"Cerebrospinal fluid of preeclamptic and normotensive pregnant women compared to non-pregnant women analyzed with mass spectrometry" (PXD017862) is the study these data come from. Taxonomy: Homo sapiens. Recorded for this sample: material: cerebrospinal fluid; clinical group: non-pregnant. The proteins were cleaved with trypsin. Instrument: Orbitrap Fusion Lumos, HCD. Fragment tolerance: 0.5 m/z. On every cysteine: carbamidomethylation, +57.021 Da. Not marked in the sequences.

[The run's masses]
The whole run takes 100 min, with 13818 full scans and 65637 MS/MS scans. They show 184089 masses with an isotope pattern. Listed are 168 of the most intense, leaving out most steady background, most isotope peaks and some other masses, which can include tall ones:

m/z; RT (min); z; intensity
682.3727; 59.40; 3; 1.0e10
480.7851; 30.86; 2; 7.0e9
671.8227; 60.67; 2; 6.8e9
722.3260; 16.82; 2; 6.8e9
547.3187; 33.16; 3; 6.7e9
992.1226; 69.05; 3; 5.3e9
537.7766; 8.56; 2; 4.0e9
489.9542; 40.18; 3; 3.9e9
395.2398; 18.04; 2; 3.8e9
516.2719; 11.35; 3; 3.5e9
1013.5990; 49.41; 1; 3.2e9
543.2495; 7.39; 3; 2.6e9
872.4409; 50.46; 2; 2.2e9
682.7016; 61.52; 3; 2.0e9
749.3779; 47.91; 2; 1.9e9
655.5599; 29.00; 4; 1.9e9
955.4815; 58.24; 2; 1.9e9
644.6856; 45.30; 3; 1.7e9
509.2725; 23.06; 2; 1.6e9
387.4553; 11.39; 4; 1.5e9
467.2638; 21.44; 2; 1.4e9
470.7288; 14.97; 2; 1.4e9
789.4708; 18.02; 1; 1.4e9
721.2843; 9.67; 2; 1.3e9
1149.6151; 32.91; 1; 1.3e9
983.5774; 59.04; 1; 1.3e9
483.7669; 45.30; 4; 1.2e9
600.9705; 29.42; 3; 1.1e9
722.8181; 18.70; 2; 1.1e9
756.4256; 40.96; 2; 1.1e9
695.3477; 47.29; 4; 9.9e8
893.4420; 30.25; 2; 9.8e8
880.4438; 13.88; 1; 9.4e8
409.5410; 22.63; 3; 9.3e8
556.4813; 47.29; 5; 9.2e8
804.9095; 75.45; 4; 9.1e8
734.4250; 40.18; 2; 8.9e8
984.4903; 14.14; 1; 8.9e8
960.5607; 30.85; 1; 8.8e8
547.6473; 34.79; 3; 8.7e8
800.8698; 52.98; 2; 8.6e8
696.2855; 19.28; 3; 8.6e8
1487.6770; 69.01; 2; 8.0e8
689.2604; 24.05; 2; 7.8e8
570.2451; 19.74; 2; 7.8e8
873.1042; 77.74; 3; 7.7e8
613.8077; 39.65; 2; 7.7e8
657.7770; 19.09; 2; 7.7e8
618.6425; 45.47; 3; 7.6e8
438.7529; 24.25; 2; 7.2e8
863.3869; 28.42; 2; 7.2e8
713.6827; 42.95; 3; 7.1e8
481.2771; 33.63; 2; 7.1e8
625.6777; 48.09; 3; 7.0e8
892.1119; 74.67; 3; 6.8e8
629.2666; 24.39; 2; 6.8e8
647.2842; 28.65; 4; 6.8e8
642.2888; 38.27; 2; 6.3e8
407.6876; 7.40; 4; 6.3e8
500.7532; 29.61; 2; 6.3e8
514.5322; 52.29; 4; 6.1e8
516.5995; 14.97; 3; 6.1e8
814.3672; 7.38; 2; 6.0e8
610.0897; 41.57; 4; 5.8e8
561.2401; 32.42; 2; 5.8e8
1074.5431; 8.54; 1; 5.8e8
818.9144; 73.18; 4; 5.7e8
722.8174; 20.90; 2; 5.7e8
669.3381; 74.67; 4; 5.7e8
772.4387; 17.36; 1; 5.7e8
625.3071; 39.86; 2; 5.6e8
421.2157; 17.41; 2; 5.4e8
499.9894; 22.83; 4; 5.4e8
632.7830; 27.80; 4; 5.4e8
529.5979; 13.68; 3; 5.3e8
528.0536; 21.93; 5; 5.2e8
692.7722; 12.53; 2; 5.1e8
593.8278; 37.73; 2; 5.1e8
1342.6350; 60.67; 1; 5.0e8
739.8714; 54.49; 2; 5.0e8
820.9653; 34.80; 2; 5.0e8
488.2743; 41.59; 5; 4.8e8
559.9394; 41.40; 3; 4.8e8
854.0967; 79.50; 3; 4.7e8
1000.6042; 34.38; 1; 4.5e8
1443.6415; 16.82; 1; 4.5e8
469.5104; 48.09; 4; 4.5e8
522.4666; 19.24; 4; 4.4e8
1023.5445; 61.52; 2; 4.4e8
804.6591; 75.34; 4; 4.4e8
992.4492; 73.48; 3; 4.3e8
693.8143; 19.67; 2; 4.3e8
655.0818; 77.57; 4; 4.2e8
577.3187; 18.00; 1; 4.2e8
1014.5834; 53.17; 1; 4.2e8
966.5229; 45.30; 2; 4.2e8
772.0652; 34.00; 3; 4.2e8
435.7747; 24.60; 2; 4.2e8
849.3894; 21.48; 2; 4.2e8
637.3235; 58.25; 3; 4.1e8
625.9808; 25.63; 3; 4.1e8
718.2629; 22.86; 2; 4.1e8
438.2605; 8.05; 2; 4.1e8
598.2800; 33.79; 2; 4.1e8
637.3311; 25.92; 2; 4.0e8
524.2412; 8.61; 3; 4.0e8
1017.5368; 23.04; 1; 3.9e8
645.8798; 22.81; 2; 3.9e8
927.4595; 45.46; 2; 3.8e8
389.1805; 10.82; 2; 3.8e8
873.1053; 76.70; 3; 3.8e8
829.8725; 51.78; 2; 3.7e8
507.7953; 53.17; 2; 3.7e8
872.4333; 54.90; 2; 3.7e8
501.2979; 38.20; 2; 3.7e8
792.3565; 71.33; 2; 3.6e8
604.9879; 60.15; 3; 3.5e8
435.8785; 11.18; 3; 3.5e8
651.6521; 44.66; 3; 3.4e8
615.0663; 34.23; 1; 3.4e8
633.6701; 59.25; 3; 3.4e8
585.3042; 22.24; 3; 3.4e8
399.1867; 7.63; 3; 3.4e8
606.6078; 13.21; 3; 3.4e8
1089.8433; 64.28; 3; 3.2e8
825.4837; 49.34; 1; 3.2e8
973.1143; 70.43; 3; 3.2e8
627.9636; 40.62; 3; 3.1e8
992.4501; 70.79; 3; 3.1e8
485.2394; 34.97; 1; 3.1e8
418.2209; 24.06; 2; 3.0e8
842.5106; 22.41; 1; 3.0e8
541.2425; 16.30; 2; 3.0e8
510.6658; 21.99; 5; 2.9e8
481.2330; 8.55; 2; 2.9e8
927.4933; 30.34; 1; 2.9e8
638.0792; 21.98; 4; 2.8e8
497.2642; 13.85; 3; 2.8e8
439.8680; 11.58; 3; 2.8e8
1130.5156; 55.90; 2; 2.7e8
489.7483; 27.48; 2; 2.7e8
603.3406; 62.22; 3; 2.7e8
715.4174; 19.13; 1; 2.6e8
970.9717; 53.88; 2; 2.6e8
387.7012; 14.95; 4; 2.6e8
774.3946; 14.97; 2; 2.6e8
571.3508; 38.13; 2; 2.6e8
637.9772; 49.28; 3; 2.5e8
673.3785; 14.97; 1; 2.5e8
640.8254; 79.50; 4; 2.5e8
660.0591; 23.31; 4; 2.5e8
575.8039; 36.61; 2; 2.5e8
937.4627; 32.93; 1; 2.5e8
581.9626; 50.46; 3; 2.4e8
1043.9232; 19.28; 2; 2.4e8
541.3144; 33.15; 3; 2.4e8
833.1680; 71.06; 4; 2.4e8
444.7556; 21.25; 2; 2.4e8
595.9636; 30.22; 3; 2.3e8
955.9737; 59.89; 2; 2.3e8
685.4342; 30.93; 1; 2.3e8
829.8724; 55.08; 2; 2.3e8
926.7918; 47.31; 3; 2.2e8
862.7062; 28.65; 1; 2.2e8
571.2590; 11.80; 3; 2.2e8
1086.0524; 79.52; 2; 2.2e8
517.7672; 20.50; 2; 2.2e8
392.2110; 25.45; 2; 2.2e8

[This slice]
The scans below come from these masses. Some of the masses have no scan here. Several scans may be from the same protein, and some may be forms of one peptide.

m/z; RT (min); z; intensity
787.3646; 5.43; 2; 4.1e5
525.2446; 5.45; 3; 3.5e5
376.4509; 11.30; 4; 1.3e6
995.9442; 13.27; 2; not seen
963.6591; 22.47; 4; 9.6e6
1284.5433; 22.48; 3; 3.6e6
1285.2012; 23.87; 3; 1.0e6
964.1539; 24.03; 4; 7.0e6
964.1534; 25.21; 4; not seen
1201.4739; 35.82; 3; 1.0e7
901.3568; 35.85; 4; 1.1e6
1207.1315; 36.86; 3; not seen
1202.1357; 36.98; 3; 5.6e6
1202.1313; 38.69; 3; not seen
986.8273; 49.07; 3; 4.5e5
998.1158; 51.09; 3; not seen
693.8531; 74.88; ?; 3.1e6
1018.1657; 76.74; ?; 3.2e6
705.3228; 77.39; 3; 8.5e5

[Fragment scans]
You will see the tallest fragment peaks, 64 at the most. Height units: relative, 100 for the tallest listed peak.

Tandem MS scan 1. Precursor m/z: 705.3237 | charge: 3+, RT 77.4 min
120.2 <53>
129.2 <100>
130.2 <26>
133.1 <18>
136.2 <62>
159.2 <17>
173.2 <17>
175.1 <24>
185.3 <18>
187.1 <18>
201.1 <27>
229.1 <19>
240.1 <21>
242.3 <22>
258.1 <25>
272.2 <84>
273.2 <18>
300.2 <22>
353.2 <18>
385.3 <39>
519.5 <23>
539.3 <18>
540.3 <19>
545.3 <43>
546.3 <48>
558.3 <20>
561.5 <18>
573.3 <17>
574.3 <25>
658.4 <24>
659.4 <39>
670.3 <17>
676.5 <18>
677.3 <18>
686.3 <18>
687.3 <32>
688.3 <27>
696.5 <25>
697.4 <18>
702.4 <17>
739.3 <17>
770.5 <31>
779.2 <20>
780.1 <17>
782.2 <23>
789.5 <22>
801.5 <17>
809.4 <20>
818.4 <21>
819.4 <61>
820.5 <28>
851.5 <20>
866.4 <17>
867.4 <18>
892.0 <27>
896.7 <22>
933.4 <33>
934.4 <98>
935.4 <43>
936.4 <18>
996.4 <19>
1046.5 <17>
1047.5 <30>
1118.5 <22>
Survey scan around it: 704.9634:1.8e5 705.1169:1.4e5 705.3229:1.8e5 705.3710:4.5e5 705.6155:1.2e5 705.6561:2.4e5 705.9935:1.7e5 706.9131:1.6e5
Identified fragments: nothing assigned
Best match: no confident match

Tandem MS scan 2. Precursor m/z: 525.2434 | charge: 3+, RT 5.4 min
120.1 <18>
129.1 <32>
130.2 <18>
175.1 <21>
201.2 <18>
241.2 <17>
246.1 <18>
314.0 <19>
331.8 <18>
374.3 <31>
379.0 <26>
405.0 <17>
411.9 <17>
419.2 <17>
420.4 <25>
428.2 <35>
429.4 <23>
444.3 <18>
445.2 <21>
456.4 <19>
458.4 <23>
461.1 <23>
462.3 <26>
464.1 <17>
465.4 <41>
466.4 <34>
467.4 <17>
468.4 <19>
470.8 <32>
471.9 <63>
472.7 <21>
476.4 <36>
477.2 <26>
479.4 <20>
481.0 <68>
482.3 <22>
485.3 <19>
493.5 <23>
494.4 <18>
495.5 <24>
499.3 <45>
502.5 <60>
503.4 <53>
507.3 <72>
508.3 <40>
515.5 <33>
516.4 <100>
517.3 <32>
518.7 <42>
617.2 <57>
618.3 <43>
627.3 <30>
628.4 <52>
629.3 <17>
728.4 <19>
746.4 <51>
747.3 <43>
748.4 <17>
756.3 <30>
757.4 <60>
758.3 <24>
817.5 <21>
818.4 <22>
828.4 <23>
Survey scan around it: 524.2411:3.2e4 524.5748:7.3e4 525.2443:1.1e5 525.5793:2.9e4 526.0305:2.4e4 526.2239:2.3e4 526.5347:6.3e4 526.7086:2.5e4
Identified fragments: y1 (175.1), y2 (246.1), y3 (374.3), b4 (428.2), b9++ (479.4), y4-NH3 (485.3), b5 (499.3), y4 (502.5), y5 (617.2), b6 (628.4), b6 isotope (629.3), y6-H2O (728.4), y6 (746.4), b7 (757.4), b7 isotope (758.3), y7 (817.5), b8 (828.4)
Best match: ARAEAQ[+0.9840]EAEDQQAR
Probability correct: 0.90
Protein: ProSAAS (PCSK1N, Q9UHG2)

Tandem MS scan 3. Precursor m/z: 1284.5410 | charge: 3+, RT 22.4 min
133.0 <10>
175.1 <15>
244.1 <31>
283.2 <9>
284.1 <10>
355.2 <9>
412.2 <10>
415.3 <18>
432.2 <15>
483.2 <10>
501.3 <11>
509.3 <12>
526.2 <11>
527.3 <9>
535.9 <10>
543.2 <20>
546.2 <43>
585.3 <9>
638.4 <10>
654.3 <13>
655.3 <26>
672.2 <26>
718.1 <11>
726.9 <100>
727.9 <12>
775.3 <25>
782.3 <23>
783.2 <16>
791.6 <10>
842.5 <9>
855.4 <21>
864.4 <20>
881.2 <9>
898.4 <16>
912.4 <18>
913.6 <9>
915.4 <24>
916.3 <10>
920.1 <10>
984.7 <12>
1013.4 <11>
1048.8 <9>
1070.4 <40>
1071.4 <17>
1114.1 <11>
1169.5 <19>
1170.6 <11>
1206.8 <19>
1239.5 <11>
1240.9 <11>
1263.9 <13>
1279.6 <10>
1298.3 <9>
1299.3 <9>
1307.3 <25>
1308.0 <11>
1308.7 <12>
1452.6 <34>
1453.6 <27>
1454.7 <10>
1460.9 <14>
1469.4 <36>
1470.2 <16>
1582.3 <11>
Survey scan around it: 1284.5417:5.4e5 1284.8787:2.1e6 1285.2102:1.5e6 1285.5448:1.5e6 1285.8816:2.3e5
Identified fragments: y1 (175.1), b2 (244.1), b3-NH3 (284.1), b4 or y3-NH3 (415.3), y3 (432.2), b5-NH3 (526.2), y9++ (535.9), b5 (543.2), y4 (546.2), y10++ (585.3), b6-H2O (654.3), b6 (672.2), y13++ (726.9), y6 (775.3), b7-H2O or y14-H2O++ (782.3), y14++ (791.6), y15++ (855.4), b8-NH3 (898.4), y7 (912.4), y7 isotope (913.6), b8 (915.4), b8 isotope (916.3), y16++ (920.1), y17++ (984.7), y8 (1013.4), y9 (1070.4), y9 isotope (1071.4), y10 (1169.5), y10 isotope (1170.6), y21++ (1206.8), b11 (1239.5), y22++ (1263.9), y23++ (1307.3), y13 (1452.6), y13 isotope (1453.6), y26++ (1469.4)
Best match: DQGNQEQDPNISNGEEEEEKEPGEVGTHNDNQER
Probability correct: 0.99
Protein: SPARC-like protein 1 (SPARCL1, Q14515)

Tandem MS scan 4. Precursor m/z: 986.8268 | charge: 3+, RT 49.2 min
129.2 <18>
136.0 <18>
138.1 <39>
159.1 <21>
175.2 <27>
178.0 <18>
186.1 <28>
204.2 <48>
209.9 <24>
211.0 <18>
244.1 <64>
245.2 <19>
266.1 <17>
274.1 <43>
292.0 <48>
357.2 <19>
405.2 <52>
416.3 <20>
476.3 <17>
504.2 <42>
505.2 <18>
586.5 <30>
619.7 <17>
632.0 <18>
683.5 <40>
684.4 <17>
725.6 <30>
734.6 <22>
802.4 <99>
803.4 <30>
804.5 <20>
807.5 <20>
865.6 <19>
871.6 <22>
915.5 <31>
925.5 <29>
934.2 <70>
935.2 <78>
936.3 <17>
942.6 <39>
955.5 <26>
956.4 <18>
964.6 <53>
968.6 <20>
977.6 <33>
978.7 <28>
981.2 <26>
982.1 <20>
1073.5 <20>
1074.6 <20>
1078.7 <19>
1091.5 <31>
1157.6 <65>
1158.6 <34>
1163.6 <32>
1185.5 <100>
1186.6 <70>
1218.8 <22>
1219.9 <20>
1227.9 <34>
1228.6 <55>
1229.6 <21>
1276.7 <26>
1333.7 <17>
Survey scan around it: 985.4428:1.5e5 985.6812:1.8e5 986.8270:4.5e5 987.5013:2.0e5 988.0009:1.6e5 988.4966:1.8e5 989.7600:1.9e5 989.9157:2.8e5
Identified fragments: imm. W (159.1), y1 (175.2), y4++ (266.1), b3-H2O (274.1), b3 (292.0), b4 (405.2), y3 (416.3), a5 (476.3), b5 (504.2), b5 isotope (505.2), y13++ (683.5), y7 (802.4), y7 isotope (803.4), b16++ (865.6), y8 (915.5), y17-NH3++ or y17-H2O++ (925.5), y17++ (934.2), y26+++ (935.2), y9-H2O (968.6), b19-H2O++ (977.6), b11-H2O (1073.5), b21++ (1078.7), b11 (1091.5), y11 (1157.6), y11 isotope (1158.6), y22++ (1163.6), y23-H2O++ (1218.8), y23++ (1227.9), y12 (1228.6), y12 isotope (1229.6), y25++ (1333.7)
Best match: GPHLVQSDGTVPFWAHAGNAIPSSDQIR as its M+1 isotope
Probability correct: 0.90
Protein: Protein ERGIC-53 (LMAN1, P49257)

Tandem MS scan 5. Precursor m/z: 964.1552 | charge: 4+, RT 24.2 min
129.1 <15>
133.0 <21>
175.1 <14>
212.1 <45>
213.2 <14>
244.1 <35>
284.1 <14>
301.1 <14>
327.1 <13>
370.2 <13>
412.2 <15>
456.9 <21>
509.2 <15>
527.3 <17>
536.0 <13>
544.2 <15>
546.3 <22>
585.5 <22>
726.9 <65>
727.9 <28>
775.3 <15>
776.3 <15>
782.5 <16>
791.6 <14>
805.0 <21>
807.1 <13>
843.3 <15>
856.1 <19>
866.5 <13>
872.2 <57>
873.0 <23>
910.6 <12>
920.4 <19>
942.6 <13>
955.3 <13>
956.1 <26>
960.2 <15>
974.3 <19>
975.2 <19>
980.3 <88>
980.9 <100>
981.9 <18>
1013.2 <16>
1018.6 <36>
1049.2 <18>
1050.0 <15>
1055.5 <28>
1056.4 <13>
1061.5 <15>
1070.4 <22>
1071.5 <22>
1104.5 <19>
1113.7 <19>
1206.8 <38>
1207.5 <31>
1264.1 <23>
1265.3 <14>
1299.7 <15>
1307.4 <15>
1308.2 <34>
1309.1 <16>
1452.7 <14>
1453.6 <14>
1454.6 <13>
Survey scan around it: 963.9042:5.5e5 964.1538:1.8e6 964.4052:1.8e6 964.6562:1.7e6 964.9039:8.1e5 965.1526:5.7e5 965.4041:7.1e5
Identified fragments: y1 (175.1), b2 (244.1), b3-NH3 (284.1), b3 (301.1), y4 (546.3), y6 (776.3), y22+++ (843.3), y15++ (856.1), y23+++ (872.2), y16++ (920.4), y26+++ (980.3), y27+++ (1018.6), y28+++ (1061.5), y29+++ (1104.5), y21++ (1206.8), y22++ (1264.1), y11 (1299.7), y23++ (1307.4)
Best match: DQGNQEQDPNISNGEEEEEKEPGEVGTHN[+0.9840]DNQER as its M+1 isotope
Probability correct: 0.45
Alternatives: DQGNQ[+0.9840]EQDPNISNGEEEEEKEPGEVGTHNDNQER as its M+1 isotope, probability 0.20; DQGNQ[+0.9840]EQDPNISN[+0.9840]GEEEEEKEPGEVGTHNDNQER, probability 0.10
Protein: SPARC-like protein 1 (SPARCL1, Q14515), if the peptide is right

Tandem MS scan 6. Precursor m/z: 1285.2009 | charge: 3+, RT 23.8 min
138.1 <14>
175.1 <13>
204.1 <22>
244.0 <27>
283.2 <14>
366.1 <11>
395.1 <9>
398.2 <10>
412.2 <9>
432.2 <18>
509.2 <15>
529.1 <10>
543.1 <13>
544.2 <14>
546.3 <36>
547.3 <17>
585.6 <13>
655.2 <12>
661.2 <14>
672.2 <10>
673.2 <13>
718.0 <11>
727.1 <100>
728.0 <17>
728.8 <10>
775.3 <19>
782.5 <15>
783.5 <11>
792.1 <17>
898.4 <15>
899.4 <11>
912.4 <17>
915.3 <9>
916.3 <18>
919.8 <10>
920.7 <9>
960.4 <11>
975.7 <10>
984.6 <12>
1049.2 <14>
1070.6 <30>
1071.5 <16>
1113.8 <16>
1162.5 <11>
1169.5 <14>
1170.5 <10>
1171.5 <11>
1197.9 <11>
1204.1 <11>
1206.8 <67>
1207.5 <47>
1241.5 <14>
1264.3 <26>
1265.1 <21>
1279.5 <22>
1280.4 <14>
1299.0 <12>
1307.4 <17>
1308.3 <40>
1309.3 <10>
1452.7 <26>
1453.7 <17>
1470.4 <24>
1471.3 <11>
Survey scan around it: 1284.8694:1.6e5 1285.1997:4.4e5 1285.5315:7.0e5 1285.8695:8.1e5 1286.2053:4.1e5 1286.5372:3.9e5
Identified fragments: y1 (175.1), b2 (244.0), b3-H2O (283.2), b4-NH3 (398.2), y3 (432.2), b5 (544.2), y4 (546.3), y4 isotope (547.3), b6-H2O (655.2), y5 (661.2), b6 (673.2), y13++ (727.1), y6 (775.3), b8-H2O (898.4), b8-H2O isotope (899.4), y7 (912.4), b8 (916.3), y17++ (984.6), y18++ (1049.2), y9 (1070.6), y9 isotope (1071.5), y19++ (1113.8), y10 (1169.5), y10 isotope (1170.5), y21++ (1206.8), y22++ (1264.3), prec-H2O+++ (1279.5), y23++ (1307.4), y13 (1452.7), y13 isotope (1453.7)
Best match: DQGNQ[+0.9840]EQDPNISN[+0.9840]GEEEEEKEPGEVGTHNDNQER
Probability correct: 0.35
Alternatives: DQGN[+0.9840]QEQDPNISN[+0.9840]GEEEEEKEPGEVGTHNDNQER, probability 0.20; DQGNQEQDPNISN[+0.9840]GEEEEEKEPGEVGTHNDNQER as its M+1 isotope, probability 0.15; DQGNQEQ[+0.9840]DPNISN[+0.9840]GEEEEEKEPGEVGTHNDNQER, probability 0.15
Protein: SPARC-like protein 1 (SPARCL1, Q14515)

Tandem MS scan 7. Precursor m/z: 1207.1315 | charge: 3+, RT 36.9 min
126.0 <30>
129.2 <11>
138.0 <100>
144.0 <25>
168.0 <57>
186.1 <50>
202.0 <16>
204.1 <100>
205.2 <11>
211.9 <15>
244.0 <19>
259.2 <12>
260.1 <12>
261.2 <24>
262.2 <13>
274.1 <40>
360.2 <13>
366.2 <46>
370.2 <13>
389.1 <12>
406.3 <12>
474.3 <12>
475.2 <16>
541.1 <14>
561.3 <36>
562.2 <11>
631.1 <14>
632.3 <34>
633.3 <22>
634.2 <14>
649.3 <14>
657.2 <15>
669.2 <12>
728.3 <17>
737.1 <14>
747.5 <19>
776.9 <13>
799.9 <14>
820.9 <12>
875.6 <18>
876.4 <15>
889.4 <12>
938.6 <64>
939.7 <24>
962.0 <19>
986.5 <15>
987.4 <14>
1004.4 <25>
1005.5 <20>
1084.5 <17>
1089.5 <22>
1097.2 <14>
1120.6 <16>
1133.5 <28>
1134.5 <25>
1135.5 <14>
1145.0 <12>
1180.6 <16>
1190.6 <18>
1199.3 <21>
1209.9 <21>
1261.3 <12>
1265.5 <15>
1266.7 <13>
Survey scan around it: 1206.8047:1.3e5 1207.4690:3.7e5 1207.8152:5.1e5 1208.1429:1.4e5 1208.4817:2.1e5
Identified fragments: y1-H2O (129.2), b2-NH3 (259.2), y2 (261.2), y3 (360.2), y4 (474.3), y5 (561.3), y5 isotope (562.2), y6 (632.3), b5 (649.3), y7 (747.5), y11 (1265.5), y11 isotope (1266.7)
Best match: M[+15.9949]QEDEFDQGNQEQEDNSNAEMEEEN[+0.9840]ASNVNK
Probability correct: 0.30
Alternatives: MQEDEFDQGNQEQEDNSNAEM[+15.9949]EEEN[+0.9840]ASNVNK, probability 0.30; MQEDEFDQGNQ[+0.9840]EQEDNSNAEM[+15.9949]EEENASNVNK, probability 0.05; MQEDEFDQ[+0.9840]GNQEQEDNSNAEM[+15.9949]EEENASNVNK, probability 0.05
Too few site-determining ions to place the modification firmly.
Protein: SPARC-like protein 1 (SPARCL1, Q14515), if the peptide is right

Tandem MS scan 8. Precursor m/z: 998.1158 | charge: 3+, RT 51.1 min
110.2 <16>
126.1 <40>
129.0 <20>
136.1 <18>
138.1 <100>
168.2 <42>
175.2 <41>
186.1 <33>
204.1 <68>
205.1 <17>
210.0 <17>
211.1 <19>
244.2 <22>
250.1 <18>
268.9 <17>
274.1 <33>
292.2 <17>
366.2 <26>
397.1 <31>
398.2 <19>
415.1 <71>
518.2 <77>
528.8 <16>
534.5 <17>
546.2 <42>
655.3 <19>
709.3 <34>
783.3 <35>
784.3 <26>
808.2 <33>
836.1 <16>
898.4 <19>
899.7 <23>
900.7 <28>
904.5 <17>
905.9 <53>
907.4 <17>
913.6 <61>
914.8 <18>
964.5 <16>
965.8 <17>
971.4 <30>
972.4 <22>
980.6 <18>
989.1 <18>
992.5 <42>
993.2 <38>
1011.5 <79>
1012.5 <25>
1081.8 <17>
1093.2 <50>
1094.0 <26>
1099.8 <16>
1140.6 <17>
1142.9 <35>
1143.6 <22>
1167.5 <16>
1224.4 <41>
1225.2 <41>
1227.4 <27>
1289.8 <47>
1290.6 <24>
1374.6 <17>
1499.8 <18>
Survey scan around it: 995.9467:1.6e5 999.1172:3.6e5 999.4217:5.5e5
Identified fragments: imm. Y (136.1), y1 (175.2), y3++ (211.1), a2 (250.1), b3 (415.1), y4 (518.2), b4 (546.2), y5 (655.3), b5 (709.3), y6 (783.3), b6 (808.2), y13-H2O++ (836.1), y7 (898.4), y14-H2O++ (904.5), y21+++ (905.9), y14++ (913.6), b7 (971.4), b7 isotope (972.4), prec-H2O+++ (992.5), y8 or y16++ (1011.5), y17++ (1093.2), y9 (1140.6), y18++ (1142.9), b9 (1167.5), y19++ (1224.4), y10 (1227.4), y20++ (1289.8), y11 (1374.6)
Best match: NYHMYVYPVHWQFSELDQHPMDR
Probability correct: 0.99
Protein: SPARC-like protein 1 (SPARCL1, Q14515)

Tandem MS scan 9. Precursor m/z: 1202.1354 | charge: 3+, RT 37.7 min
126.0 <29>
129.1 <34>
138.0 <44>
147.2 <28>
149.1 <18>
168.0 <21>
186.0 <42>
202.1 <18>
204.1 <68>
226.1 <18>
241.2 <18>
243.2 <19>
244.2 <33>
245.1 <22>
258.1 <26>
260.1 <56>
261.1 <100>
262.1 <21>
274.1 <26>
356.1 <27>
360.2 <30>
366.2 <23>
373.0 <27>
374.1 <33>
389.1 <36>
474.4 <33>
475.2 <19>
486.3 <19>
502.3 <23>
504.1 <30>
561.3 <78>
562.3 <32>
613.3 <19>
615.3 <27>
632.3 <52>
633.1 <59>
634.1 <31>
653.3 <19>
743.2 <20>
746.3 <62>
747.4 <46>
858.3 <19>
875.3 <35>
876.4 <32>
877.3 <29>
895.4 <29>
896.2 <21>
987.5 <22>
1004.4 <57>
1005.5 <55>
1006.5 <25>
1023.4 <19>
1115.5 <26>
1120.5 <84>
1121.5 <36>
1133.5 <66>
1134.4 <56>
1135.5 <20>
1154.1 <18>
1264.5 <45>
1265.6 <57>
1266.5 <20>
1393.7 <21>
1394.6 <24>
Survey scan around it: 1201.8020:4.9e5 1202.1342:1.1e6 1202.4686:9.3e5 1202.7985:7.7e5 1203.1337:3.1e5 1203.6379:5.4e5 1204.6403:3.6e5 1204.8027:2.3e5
Identified fragments: y1-H2O (129.1), y1 (147.2), y2-H2O or b2-NH3 (243.2), b2 (260.1), y2 (261.1), y3 (360.2), b3 (389.1), y4 (474.4), b4 (504.1), y5 (561.3), y5 isotope (562.3), y6-NH3 or b5-H2O (615.3), y6 (632.3), b5 (633.1), b5 isotope (634.1), y7 (746.3), y8-NH3 (858.3), y8 (875.3), b7 (895.4), b7 isotope (896.2), y9 (1004.4), b8 (1023.4), y10-H2O (1115.5), y10 (1133.5), y10 isotope (1134.4), y11 (1264.5), y12 (1393.7)
Best match: MQEDEFDQGNQEQEDN[+0.9840]SNAEMEEENASNVNK as its M+1 isotope
Probability correct: 0.70
Alternatives: MQEDEFDQGNQEQ[+0.9840]EDNSNAEMEEENASNVNK as its M+1 isotope, probability 0.15
Protein: SPARC-like protein 1 (SPARCL1, Q14515)

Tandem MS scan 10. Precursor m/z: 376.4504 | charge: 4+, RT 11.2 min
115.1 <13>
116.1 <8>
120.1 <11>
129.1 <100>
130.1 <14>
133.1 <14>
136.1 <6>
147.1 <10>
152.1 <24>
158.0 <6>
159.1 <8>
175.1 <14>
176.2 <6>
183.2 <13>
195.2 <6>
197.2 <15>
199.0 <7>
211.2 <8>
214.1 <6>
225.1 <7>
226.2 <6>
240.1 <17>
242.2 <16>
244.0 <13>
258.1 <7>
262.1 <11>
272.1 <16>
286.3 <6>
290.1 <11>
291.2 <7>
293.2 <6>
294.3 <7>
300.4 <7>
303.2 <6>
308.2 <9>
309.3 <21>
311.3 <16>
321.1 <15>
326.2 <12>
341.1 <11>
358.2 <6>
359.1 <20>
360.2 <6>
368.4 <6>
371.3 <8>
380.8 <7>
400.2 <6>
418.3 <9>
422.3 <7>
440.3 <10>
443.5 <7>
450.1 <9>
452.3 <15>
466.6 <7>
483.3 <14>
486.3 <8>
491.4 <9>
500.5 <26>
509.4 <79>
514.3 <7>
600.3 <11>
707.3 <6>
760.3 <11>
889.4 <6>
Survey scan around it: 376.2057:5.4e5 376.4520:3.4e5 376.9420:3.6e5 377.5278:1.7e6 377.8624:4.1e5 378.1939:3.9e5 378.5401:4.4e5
Identified fragments: imm. F (120.1), y1-H2O (129.1), y1 (147.1), b2-H2O (240.1), y2 (244.0), b2 (258.1), b3 (371.3), b4 or y4-H2O (486.3), b9-H2O++ (491.4), b9++ or y9-H2O++ (500.5), y9++ (509.4), b5 (600.3)
Best match: EKIDNSNTPFLPK
Probability correct: 0.95
Protein: Exosome complex component 10 (EXOSC10, Q01780)

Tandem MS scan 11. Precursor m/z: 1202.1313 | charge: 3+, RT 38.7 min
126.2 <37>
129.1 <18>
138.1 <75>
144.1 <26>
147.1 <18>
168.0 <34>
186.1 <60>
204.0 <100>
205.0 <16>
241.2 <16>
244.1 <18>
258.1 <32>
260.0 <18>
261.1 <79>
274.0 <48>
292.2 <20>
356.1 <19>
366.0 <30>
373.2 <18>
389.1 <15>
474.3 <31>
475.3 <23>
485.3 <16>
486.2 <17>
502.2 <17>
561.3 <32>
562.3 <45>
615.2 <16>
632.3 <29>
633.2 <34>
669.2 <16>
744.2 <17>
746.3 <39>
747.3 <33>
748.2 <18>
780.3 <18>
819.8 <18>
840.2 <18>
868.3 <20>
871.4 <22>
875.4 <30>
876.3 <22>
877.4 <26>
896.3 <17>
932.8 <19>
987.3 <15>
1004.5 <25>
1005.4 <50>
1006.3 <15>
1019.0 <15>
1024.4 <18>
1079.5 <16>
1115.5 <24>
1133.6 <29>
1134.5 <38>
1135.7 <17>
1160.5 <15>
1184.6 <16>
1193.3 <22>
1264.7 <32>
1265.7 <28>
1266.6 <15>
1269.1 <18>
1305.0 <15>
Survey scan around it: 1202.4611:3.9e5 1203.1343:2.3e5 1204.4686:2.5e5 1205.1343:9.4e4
Identified fragments: y1-H2O (129.1), y1 (147.1), y2-NH3 (244.1), b2 (260.0), y2 (261.1), b3 (389.1), y4 (474.3), b4-H2O (486.2), y5 (561.3), b5-H2O (615.2), y6 (632.3), b5 (633.2), y7 (746.3), b6 (780.3), y8 (875.4), b7-H2O (877.4), y9 (1004.5), b8 (1024.4), y10-H2O (1115.5), y10 (1133.6), y11 (1264.7), y11 isotope (1265.7)
Best match: MQEDEFDQ[+0.9840]GNQEQ[+0.9840]EDNSNAEMEEENASNVNK
Probability correct: 0.10
Alternatives: MQEDEFDQ[+0.9840]GNQEQEDNSN[+0.9840]AEMEEENASNVNK, probability 0.10; MQEDEFDQ[+0.9840]GNQEQEDN[+0.9840]SNAEMEEENASNVNK, probability 0.10; MQEDEFDQ[+0.9840]GNQ[+0.9840]EQEDNSNAEMEEENASNVNK, probability 0.10
Too few site-determining ions to place the modification firmly.
Protein: SPARC-like protein 1 (SPARCL1, Q14515), if the peptide is right

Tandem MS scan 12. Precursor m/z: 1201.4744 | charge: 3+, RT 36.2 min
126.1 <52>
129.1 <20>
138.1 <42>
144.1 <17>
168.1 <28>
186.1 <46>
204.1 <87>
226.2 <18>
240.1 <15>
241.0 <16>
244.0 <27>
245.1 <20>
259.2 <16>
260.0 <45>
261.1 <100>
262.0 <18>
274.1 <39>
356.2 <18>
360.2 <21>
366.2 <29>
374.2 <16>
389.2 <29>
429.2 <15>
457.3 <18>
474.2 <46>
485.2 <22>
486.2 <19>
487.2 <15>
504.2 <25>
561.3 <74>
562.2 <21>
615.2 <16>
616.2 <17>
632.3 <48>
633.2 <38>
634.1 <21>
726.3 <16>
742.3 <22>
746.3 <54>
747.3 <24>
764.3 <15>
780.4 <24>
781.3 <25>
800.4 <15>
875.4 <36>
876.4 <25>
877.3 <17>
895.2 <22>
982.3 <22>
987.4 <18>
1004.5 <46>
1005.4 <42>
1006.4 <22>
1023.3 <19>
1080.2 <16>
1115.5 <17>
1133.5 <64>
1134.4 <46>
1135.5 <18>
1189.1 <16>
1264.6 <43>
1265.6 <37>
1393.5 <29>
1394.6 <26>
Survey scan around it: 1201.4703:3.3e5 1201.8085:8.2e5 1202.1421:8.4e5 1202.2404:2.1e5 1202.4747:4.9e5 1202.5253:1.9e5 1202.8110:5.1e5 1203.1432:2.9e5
Identified fragments: y1-H2O (129.1), b2 (260.0), y2 (261.1), y3 (360.2), b3 (389.2), y4-NH3 (457.3), y4 (474.2), b4 (504.2), y5 (561.3), y5 isotope (562.2), b5-H2O (615.2), b5-NH3 (616.2), y6 (632.3), y7 (746.3), y7 isotope (747.3), b6 (780.4), y8 (875.4), y8 isotope (876.4), b7 (895.2), y9-NH3 (987.4), y9 (1004.5), b8 (1023.3), y10-H2O (1115.5), y10 (1133.5), y10 isotope (1134.4), y11 (1264.6), y11 isotope (1265.6), y12 (1393.5), y12 isotope (1394.6)
Best match: MQEDEFDQGNQEQEDNSNAEMEEENASNVNK
Probability correct: 0.99
Protein: SPARC-like protein 1 (SPARCL1, Q14515)

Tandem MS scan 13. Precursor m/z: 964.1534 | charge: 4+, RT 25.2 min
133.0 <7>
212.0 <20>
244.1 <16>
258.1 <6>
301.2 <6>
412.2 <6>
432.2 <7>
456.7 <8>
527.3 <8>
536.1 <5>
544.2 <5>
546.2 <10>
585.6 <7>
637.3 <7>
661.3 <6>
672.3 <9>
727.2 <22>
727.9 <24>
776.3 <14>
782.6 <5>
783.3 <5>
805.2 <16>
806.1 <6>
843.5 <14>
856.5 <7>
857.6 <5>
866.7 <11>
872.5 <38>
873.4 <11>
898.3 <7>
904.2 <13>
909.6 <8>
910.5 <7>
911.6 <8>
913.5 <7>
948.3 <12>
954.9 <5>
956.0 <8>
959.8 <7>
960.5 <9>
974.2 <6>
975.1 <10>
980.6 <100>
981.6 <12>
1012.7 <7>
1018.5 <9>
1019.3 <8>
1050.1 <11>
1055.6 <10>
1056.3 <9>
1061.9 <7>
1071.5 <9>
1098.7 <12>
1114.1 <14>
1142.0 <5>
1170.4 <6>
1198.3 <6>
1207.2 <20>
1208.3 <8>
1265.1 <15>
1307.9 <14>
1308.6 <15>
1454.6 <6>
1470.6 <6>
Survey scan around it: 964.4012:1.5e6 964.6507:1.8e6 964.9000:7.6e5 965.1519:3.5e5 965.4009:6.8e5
Identified fragments: b2 (244.1), b3 (301.2), y3 (432.2), y4 (546.2), y5 (661.3), b6 (672.3), y13++ (727.2), y6 (776.3), b7-NH3 (783.3), y21+++ (805.2), y23+++ (872.5), b8-NH3 (898.3), y7 (913.5), y27+++ (1018.5), y9 (1071.5), y19++ (1114.1), y10 (1170.4), y21++ (1207.2), y23++ (1307.9), b12-H2O (1308.6), b27++ (1470.6)
Best match: DQGNQEQDPNISNGEEEEEKEPGEVGTHN[+0.9840]DNQER as its M+1 isotope
Probability correct: 0.35
Alternatives: DQGNQEQDPNISN[+0.9840]GEEEEEKEPGEVGTHN[+0.9840]DNQER, probability 0.30; DQGNQ[+0.9840]EQDPNISNGEEEEEKEPGEVGTHN[+0.9840]DNQER, probability 0.10; DQGN[+0.9840]QEQDPNISNGEEEEEKEPGEVGTHN[+0.9840]DNQER, probability 0.05
Protein: SPARC-like protein 1 (SPARCL1, Q14515), if the peptide is right

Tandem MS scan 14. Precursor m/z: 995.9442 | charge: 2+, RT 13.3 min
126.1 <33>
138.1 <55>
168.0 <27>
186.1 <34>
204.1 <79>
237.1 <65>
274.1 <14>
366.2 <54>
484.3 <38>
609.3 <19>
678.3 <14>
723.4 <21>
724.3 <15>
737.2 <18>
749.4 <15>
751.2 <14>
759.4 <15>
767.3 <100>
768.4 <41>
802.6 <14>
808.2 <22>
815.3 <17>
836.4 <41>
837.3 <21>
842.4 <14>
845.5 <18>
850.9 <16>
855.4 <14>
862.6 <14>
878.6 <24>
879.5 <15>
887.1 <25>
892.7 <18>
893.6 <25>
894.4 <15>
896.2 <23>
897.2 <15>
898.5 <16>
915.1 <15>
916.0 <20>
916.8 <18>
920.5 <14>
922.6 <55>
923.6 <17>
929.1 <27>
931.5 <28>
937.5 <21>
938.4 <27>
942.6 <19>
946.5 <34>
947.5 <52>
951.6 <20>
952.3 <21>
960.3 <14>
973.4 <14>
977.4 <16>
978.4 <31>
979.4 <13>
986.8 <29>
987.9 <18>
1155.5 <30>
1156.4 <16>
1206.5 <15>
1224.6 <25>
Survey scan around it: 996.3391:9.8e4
Identified fragments: b2 (237.1), b3 (366.2), y4 (484.3), b5 (609.3), b6 (723.4), y7 (767.3), y7 isotope (768.4), b7 (836.4), b7 isotope (837.3), b16++ (887.1), y17++ (946.5), b9-NH3 (977.4), y11 (1155.5), y11 isotope (1156.4), b11-H2O (1206.5), b11 (1224.6)
Best match: VHENENIGTTEPGEHQEA
Probability correct: 0.99
Protein: SPARC-like protein 1 (SPARCL1, Q14515)

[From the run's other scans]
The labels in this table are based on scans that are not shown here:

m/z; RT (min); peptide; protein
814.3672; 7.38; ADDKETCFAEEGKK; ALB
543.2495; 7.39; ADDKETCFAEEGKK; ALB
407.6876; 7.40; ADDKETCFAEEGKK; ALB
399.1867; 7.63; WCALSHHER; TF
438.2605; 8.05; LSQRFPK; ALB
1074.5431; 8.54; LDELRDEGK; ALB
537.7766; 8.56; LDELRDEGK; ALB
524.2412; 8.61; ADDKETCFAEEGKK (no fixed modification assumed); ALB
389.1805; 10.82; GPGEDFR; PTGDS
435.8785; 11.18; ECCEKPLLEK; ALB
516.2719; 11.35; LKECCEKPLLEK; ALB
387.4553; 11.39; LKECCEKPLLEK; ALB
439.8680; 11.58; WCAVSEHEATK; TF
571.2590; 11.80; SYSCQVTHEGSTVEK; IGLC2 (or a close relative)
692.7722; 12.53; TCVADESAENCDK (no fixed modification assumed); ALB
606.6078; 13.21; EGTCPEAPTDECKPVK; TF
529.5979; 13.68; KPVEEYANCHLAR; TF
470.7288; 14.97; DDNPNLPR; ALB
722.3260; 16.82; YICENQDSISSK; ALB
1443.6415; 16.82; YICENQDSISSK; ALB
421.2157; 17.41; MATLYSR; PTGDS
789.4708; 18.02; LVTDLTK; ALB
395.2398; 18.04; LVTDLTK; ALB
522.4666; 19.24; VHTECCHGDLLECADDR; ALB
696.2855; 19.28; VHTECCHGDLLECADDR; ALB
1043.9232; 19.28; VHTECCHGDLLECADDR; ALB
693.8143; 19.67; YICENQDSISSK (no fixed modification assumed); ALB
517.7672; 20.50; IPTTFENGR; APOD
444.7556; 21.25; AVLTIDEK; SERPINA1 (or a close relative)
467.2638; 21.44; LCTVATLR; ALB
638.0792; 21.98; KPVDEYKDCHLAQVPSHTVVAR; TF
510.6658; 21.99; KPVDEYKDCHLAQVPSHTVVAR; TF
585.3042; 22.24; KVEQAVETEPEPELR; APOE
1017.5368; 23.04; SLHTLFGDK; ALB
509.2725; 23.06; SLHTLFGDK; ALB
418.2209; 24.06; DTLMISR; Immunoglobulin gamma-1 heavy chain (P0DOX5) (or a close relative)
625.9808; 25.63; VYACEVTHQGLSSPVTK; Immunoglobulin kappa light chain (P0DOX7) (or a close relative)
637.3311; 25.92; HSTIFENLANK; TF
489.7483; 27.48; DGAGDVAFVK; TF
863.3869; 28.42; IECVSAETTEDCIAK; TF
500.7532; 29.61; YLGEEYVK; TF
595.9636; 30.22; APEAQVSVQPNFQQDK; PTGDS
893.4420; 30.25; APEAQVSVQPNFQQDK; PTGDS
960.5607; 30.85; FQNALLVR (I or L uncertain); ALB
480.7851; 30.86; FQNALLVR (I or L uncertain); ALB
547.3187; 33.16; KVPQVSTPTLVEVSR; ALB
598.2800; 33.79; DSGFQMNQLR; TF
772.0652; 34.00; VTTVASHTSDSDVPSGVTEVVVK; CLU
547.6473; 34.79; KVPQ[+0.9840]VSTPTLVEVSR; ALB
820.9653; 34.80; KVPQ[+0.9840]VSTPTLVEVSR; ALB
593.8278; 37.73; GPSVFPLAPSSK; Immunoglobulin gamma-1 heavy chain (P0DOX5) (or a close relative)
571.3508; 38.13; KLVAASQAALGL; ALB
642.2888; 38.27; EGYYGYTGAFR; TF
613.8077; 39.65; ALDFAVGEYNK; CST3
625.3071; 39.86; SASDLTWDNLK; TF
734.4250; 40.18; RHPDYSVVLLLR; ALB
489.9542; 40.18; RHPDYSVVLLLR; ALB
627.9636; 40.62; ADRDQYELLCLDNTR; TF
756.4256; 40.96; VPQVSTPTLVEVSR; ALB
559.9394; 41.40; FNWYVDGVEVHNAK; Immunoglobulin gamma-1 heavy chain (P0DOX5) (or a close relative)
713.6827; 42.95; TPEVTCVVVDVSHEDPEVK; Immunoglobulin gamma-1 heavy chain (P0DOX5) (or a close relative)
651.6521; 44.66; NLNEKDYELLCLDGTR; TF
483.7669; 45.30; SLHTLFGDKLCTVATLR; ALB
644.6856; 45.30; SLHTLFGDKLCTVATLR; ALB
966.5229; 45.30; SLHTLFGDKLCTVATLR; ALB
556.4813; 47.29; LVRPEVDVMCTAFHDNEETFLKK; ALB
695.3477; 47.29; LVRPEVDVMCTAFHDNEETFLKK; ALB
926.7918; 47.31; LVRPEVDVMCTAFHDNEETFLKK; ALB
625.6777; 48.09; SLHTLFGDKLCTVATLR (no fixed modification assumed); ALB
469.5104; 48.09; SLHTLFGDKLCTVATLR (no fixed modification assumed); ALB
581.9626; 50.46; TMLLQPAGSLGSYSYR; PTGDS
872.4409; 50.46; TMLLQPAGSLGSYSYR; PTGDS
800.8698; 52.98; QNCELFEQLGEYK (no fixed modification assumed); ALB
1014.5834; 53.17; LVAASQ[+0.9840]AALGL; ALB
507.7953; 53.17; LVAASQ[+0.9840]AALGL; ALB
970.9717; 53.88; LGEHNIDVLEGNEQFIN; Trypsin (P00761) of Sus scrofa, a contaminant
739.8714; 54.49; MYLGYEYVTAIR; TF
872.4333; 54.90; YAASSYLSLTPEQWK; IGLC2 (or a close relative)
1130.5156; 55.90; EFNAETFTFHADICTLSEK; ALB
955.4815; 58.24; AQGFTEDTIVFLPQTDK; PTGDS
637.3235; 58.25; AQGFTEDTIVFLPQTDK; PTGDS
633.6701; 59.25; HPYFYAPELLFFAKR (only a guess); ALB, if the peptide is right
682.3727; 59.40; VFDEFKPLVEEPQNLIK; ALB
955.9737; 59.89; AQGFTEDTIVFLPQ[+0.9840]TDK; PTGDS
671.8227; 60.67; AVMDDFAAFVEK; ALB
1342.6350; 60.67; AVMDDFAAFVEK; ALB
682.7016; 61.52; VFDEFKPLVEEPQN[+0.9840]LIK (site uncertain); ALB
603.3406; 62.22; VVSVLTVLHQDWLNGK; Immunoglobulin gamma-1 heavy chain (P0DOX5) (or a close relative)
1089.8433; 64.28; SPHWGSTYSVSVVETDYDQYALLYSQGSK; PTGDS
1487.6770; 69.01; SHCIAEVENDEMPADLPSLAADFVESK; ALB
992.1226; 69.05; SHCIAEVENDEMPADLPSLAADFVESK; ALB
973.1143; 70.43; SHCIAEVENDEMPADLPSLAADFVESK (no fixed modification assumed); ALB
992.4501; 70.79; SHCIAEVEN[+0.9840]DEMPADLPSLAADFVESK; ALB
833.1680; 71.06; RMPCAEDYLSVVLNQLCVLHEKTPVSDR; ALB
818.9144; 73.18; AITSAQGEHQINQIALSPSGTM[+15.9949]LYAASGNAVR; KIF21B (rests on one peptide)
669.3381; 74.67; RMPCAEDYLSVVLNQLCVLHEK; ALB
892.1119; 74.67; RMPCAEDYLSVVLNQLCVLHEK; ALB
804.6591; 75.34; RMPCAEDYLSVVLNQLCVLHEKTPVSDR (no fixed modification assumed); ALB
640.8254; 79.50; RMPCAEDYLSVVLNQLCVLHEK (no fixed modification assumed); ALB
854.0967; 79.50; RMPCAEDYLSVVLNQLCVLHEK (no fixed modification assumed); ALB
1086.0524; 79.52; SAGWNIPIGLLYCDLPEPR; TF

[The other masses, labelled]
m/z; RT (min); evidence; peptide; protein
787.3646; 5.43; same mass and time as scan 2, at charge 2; ARAEAQ[+0.9840]EAEDQQAR; PCSK1N
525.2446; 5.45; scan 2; ARAEAQ[+0.9840]EAEDQQAR; PCSK1N
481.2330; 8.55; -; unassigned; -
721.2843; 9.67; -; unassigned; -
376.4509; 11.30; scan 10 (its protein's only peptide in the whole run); EKIDNSNTPFLPK; EXOSC10 (rests on one peptide)
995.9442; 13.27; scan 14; VHENENIGTTEPGEHQEA; SPARCL1
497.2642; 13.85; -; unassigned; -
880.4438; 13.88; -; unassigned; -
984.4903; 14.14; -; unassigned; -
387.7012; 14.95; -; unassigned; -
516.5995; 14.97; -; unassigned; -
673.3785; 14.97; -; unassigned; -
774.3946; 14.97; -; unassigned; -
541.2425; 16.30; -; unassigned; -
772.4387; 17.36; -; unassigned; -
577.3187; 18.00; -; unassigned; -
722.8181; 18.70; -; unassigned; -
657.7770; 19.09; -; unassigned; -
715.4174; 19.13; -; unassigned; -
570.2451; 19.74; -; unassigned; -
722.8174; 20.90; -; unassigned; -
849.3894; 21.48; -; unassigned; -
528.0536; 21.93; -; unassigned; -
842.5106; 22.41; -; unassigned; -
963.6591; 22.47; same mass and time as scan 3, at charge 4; DQGNQEQDPNISNGEEEEEKEPGEVGTHNDNQER; SPARCL1
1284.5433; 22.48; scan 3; DQGNQEQDPNISNGEEEEEKEPGEVGTHNDNQER; SPARCL1
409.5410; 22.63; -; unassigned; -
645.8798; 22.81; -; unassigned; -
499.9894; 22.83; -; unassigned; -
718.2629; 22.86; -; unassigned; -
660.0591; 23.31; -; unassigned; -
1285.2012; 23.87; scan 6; DQGNQ[+0.9840]EQDPNISN[+0.9840]GEEEEEKEPGEVGTHNDNQER (modification uncertain); SPARCL1
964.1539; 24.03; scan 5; DQGNQEQDPNISNGEEEEEKEPGEVGTHN[+0.9840]DNQER as its M+1 isotope (only a guess); SPARCL1, if the peptide is right
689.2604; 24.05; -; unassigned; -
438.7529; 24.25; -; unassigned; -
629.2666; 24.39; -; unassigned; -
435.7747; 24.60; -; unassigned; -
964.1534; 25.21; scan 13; DQGNQEQDPNISNGEEEEEKEPGEVGTHN[+0.9840]DNQER as its M+1 isotope (only a guess); SPARCL1, if the peptide is right
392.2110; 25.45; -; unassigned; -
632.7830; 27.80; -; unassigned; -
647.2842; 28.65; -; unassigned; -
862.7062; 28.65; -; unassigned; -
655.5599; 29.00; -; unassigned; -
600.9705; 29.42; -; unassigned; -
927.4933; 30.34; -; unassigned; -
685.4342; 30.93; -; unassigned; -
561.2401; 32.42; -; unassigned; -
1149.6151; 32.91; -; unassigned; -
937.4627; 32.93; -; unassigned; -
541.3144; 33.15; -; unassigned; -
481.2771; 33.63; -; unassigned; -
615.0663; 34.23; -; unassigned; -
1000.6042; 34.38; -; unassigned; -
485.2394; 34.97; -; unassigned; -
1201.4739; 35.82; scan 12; MQEDEFDQGNQEQEDNSNAEMEEENASNVNK; SPARCL1
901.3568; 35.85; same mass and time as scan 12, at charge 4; MQEDEFDQGNQEQEDNSNAEMEEENASNVNK; SPARCL1
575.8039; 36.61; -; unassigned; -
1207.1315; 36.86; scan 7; M[+15.9949]QEDEFDQGNQEQEDNSNAEMEEEN[+0.9840]ASNVNK (only a guess); SPARCL1, if the peptide is right
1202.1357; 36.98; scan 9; MQEDEFDQGNQEQEDN[+0.9840]SNAEMEEENASNVNK as its M+1 isotope (uncertain); SPARCL1
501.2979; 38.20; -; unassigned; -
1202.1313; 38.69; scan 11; MQEDEFDQ[+0.9840]GNQEQ[+0.9840]EDNSNAEMEEENASNVNK (only a guess); SPARCL1, if the peptide is right
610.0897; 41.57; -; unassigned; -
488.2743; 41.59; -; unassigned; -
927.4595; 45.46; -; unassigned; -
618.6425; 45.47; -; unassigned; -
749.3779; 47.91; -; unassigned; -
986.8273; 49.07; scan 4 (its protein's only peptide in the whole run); GPHLVQSDGTVPFWAHAGNAIPSSDQIR as its M+1 isotope; LMAN1 (rests on one peptide)
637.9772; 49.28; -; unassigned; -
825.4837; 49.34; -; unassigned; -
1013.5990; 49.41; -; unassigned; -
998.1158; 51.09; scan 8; NYHMYVYPVHWQFSELDQHPMDR; SPARCL1
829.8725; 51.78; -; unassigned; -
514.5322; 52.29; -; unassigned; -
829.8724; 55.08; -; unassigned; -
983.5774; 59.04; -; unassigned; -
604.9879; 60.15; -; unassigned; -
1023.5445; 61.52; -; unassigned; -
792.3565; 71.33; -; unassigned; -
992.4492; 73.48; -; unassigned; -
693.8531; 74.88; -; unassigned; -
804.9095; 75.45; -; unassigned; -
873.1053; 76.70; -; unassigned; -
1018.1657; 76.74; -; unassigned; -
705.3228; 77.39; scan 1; unassigned; -
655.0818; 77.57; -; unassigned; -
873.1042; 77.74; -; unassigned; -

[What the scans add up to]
- Scans 3, 6, 8, 9, 12 and 14: 4 peptides of SPARC-like protein 1 (SPARCL1, Q14515). These scans cover residues 187-220, 256-286, 390-407 and 584-606 of its 664 residues. Scans 5, 7, 11 and 13 may belong here too.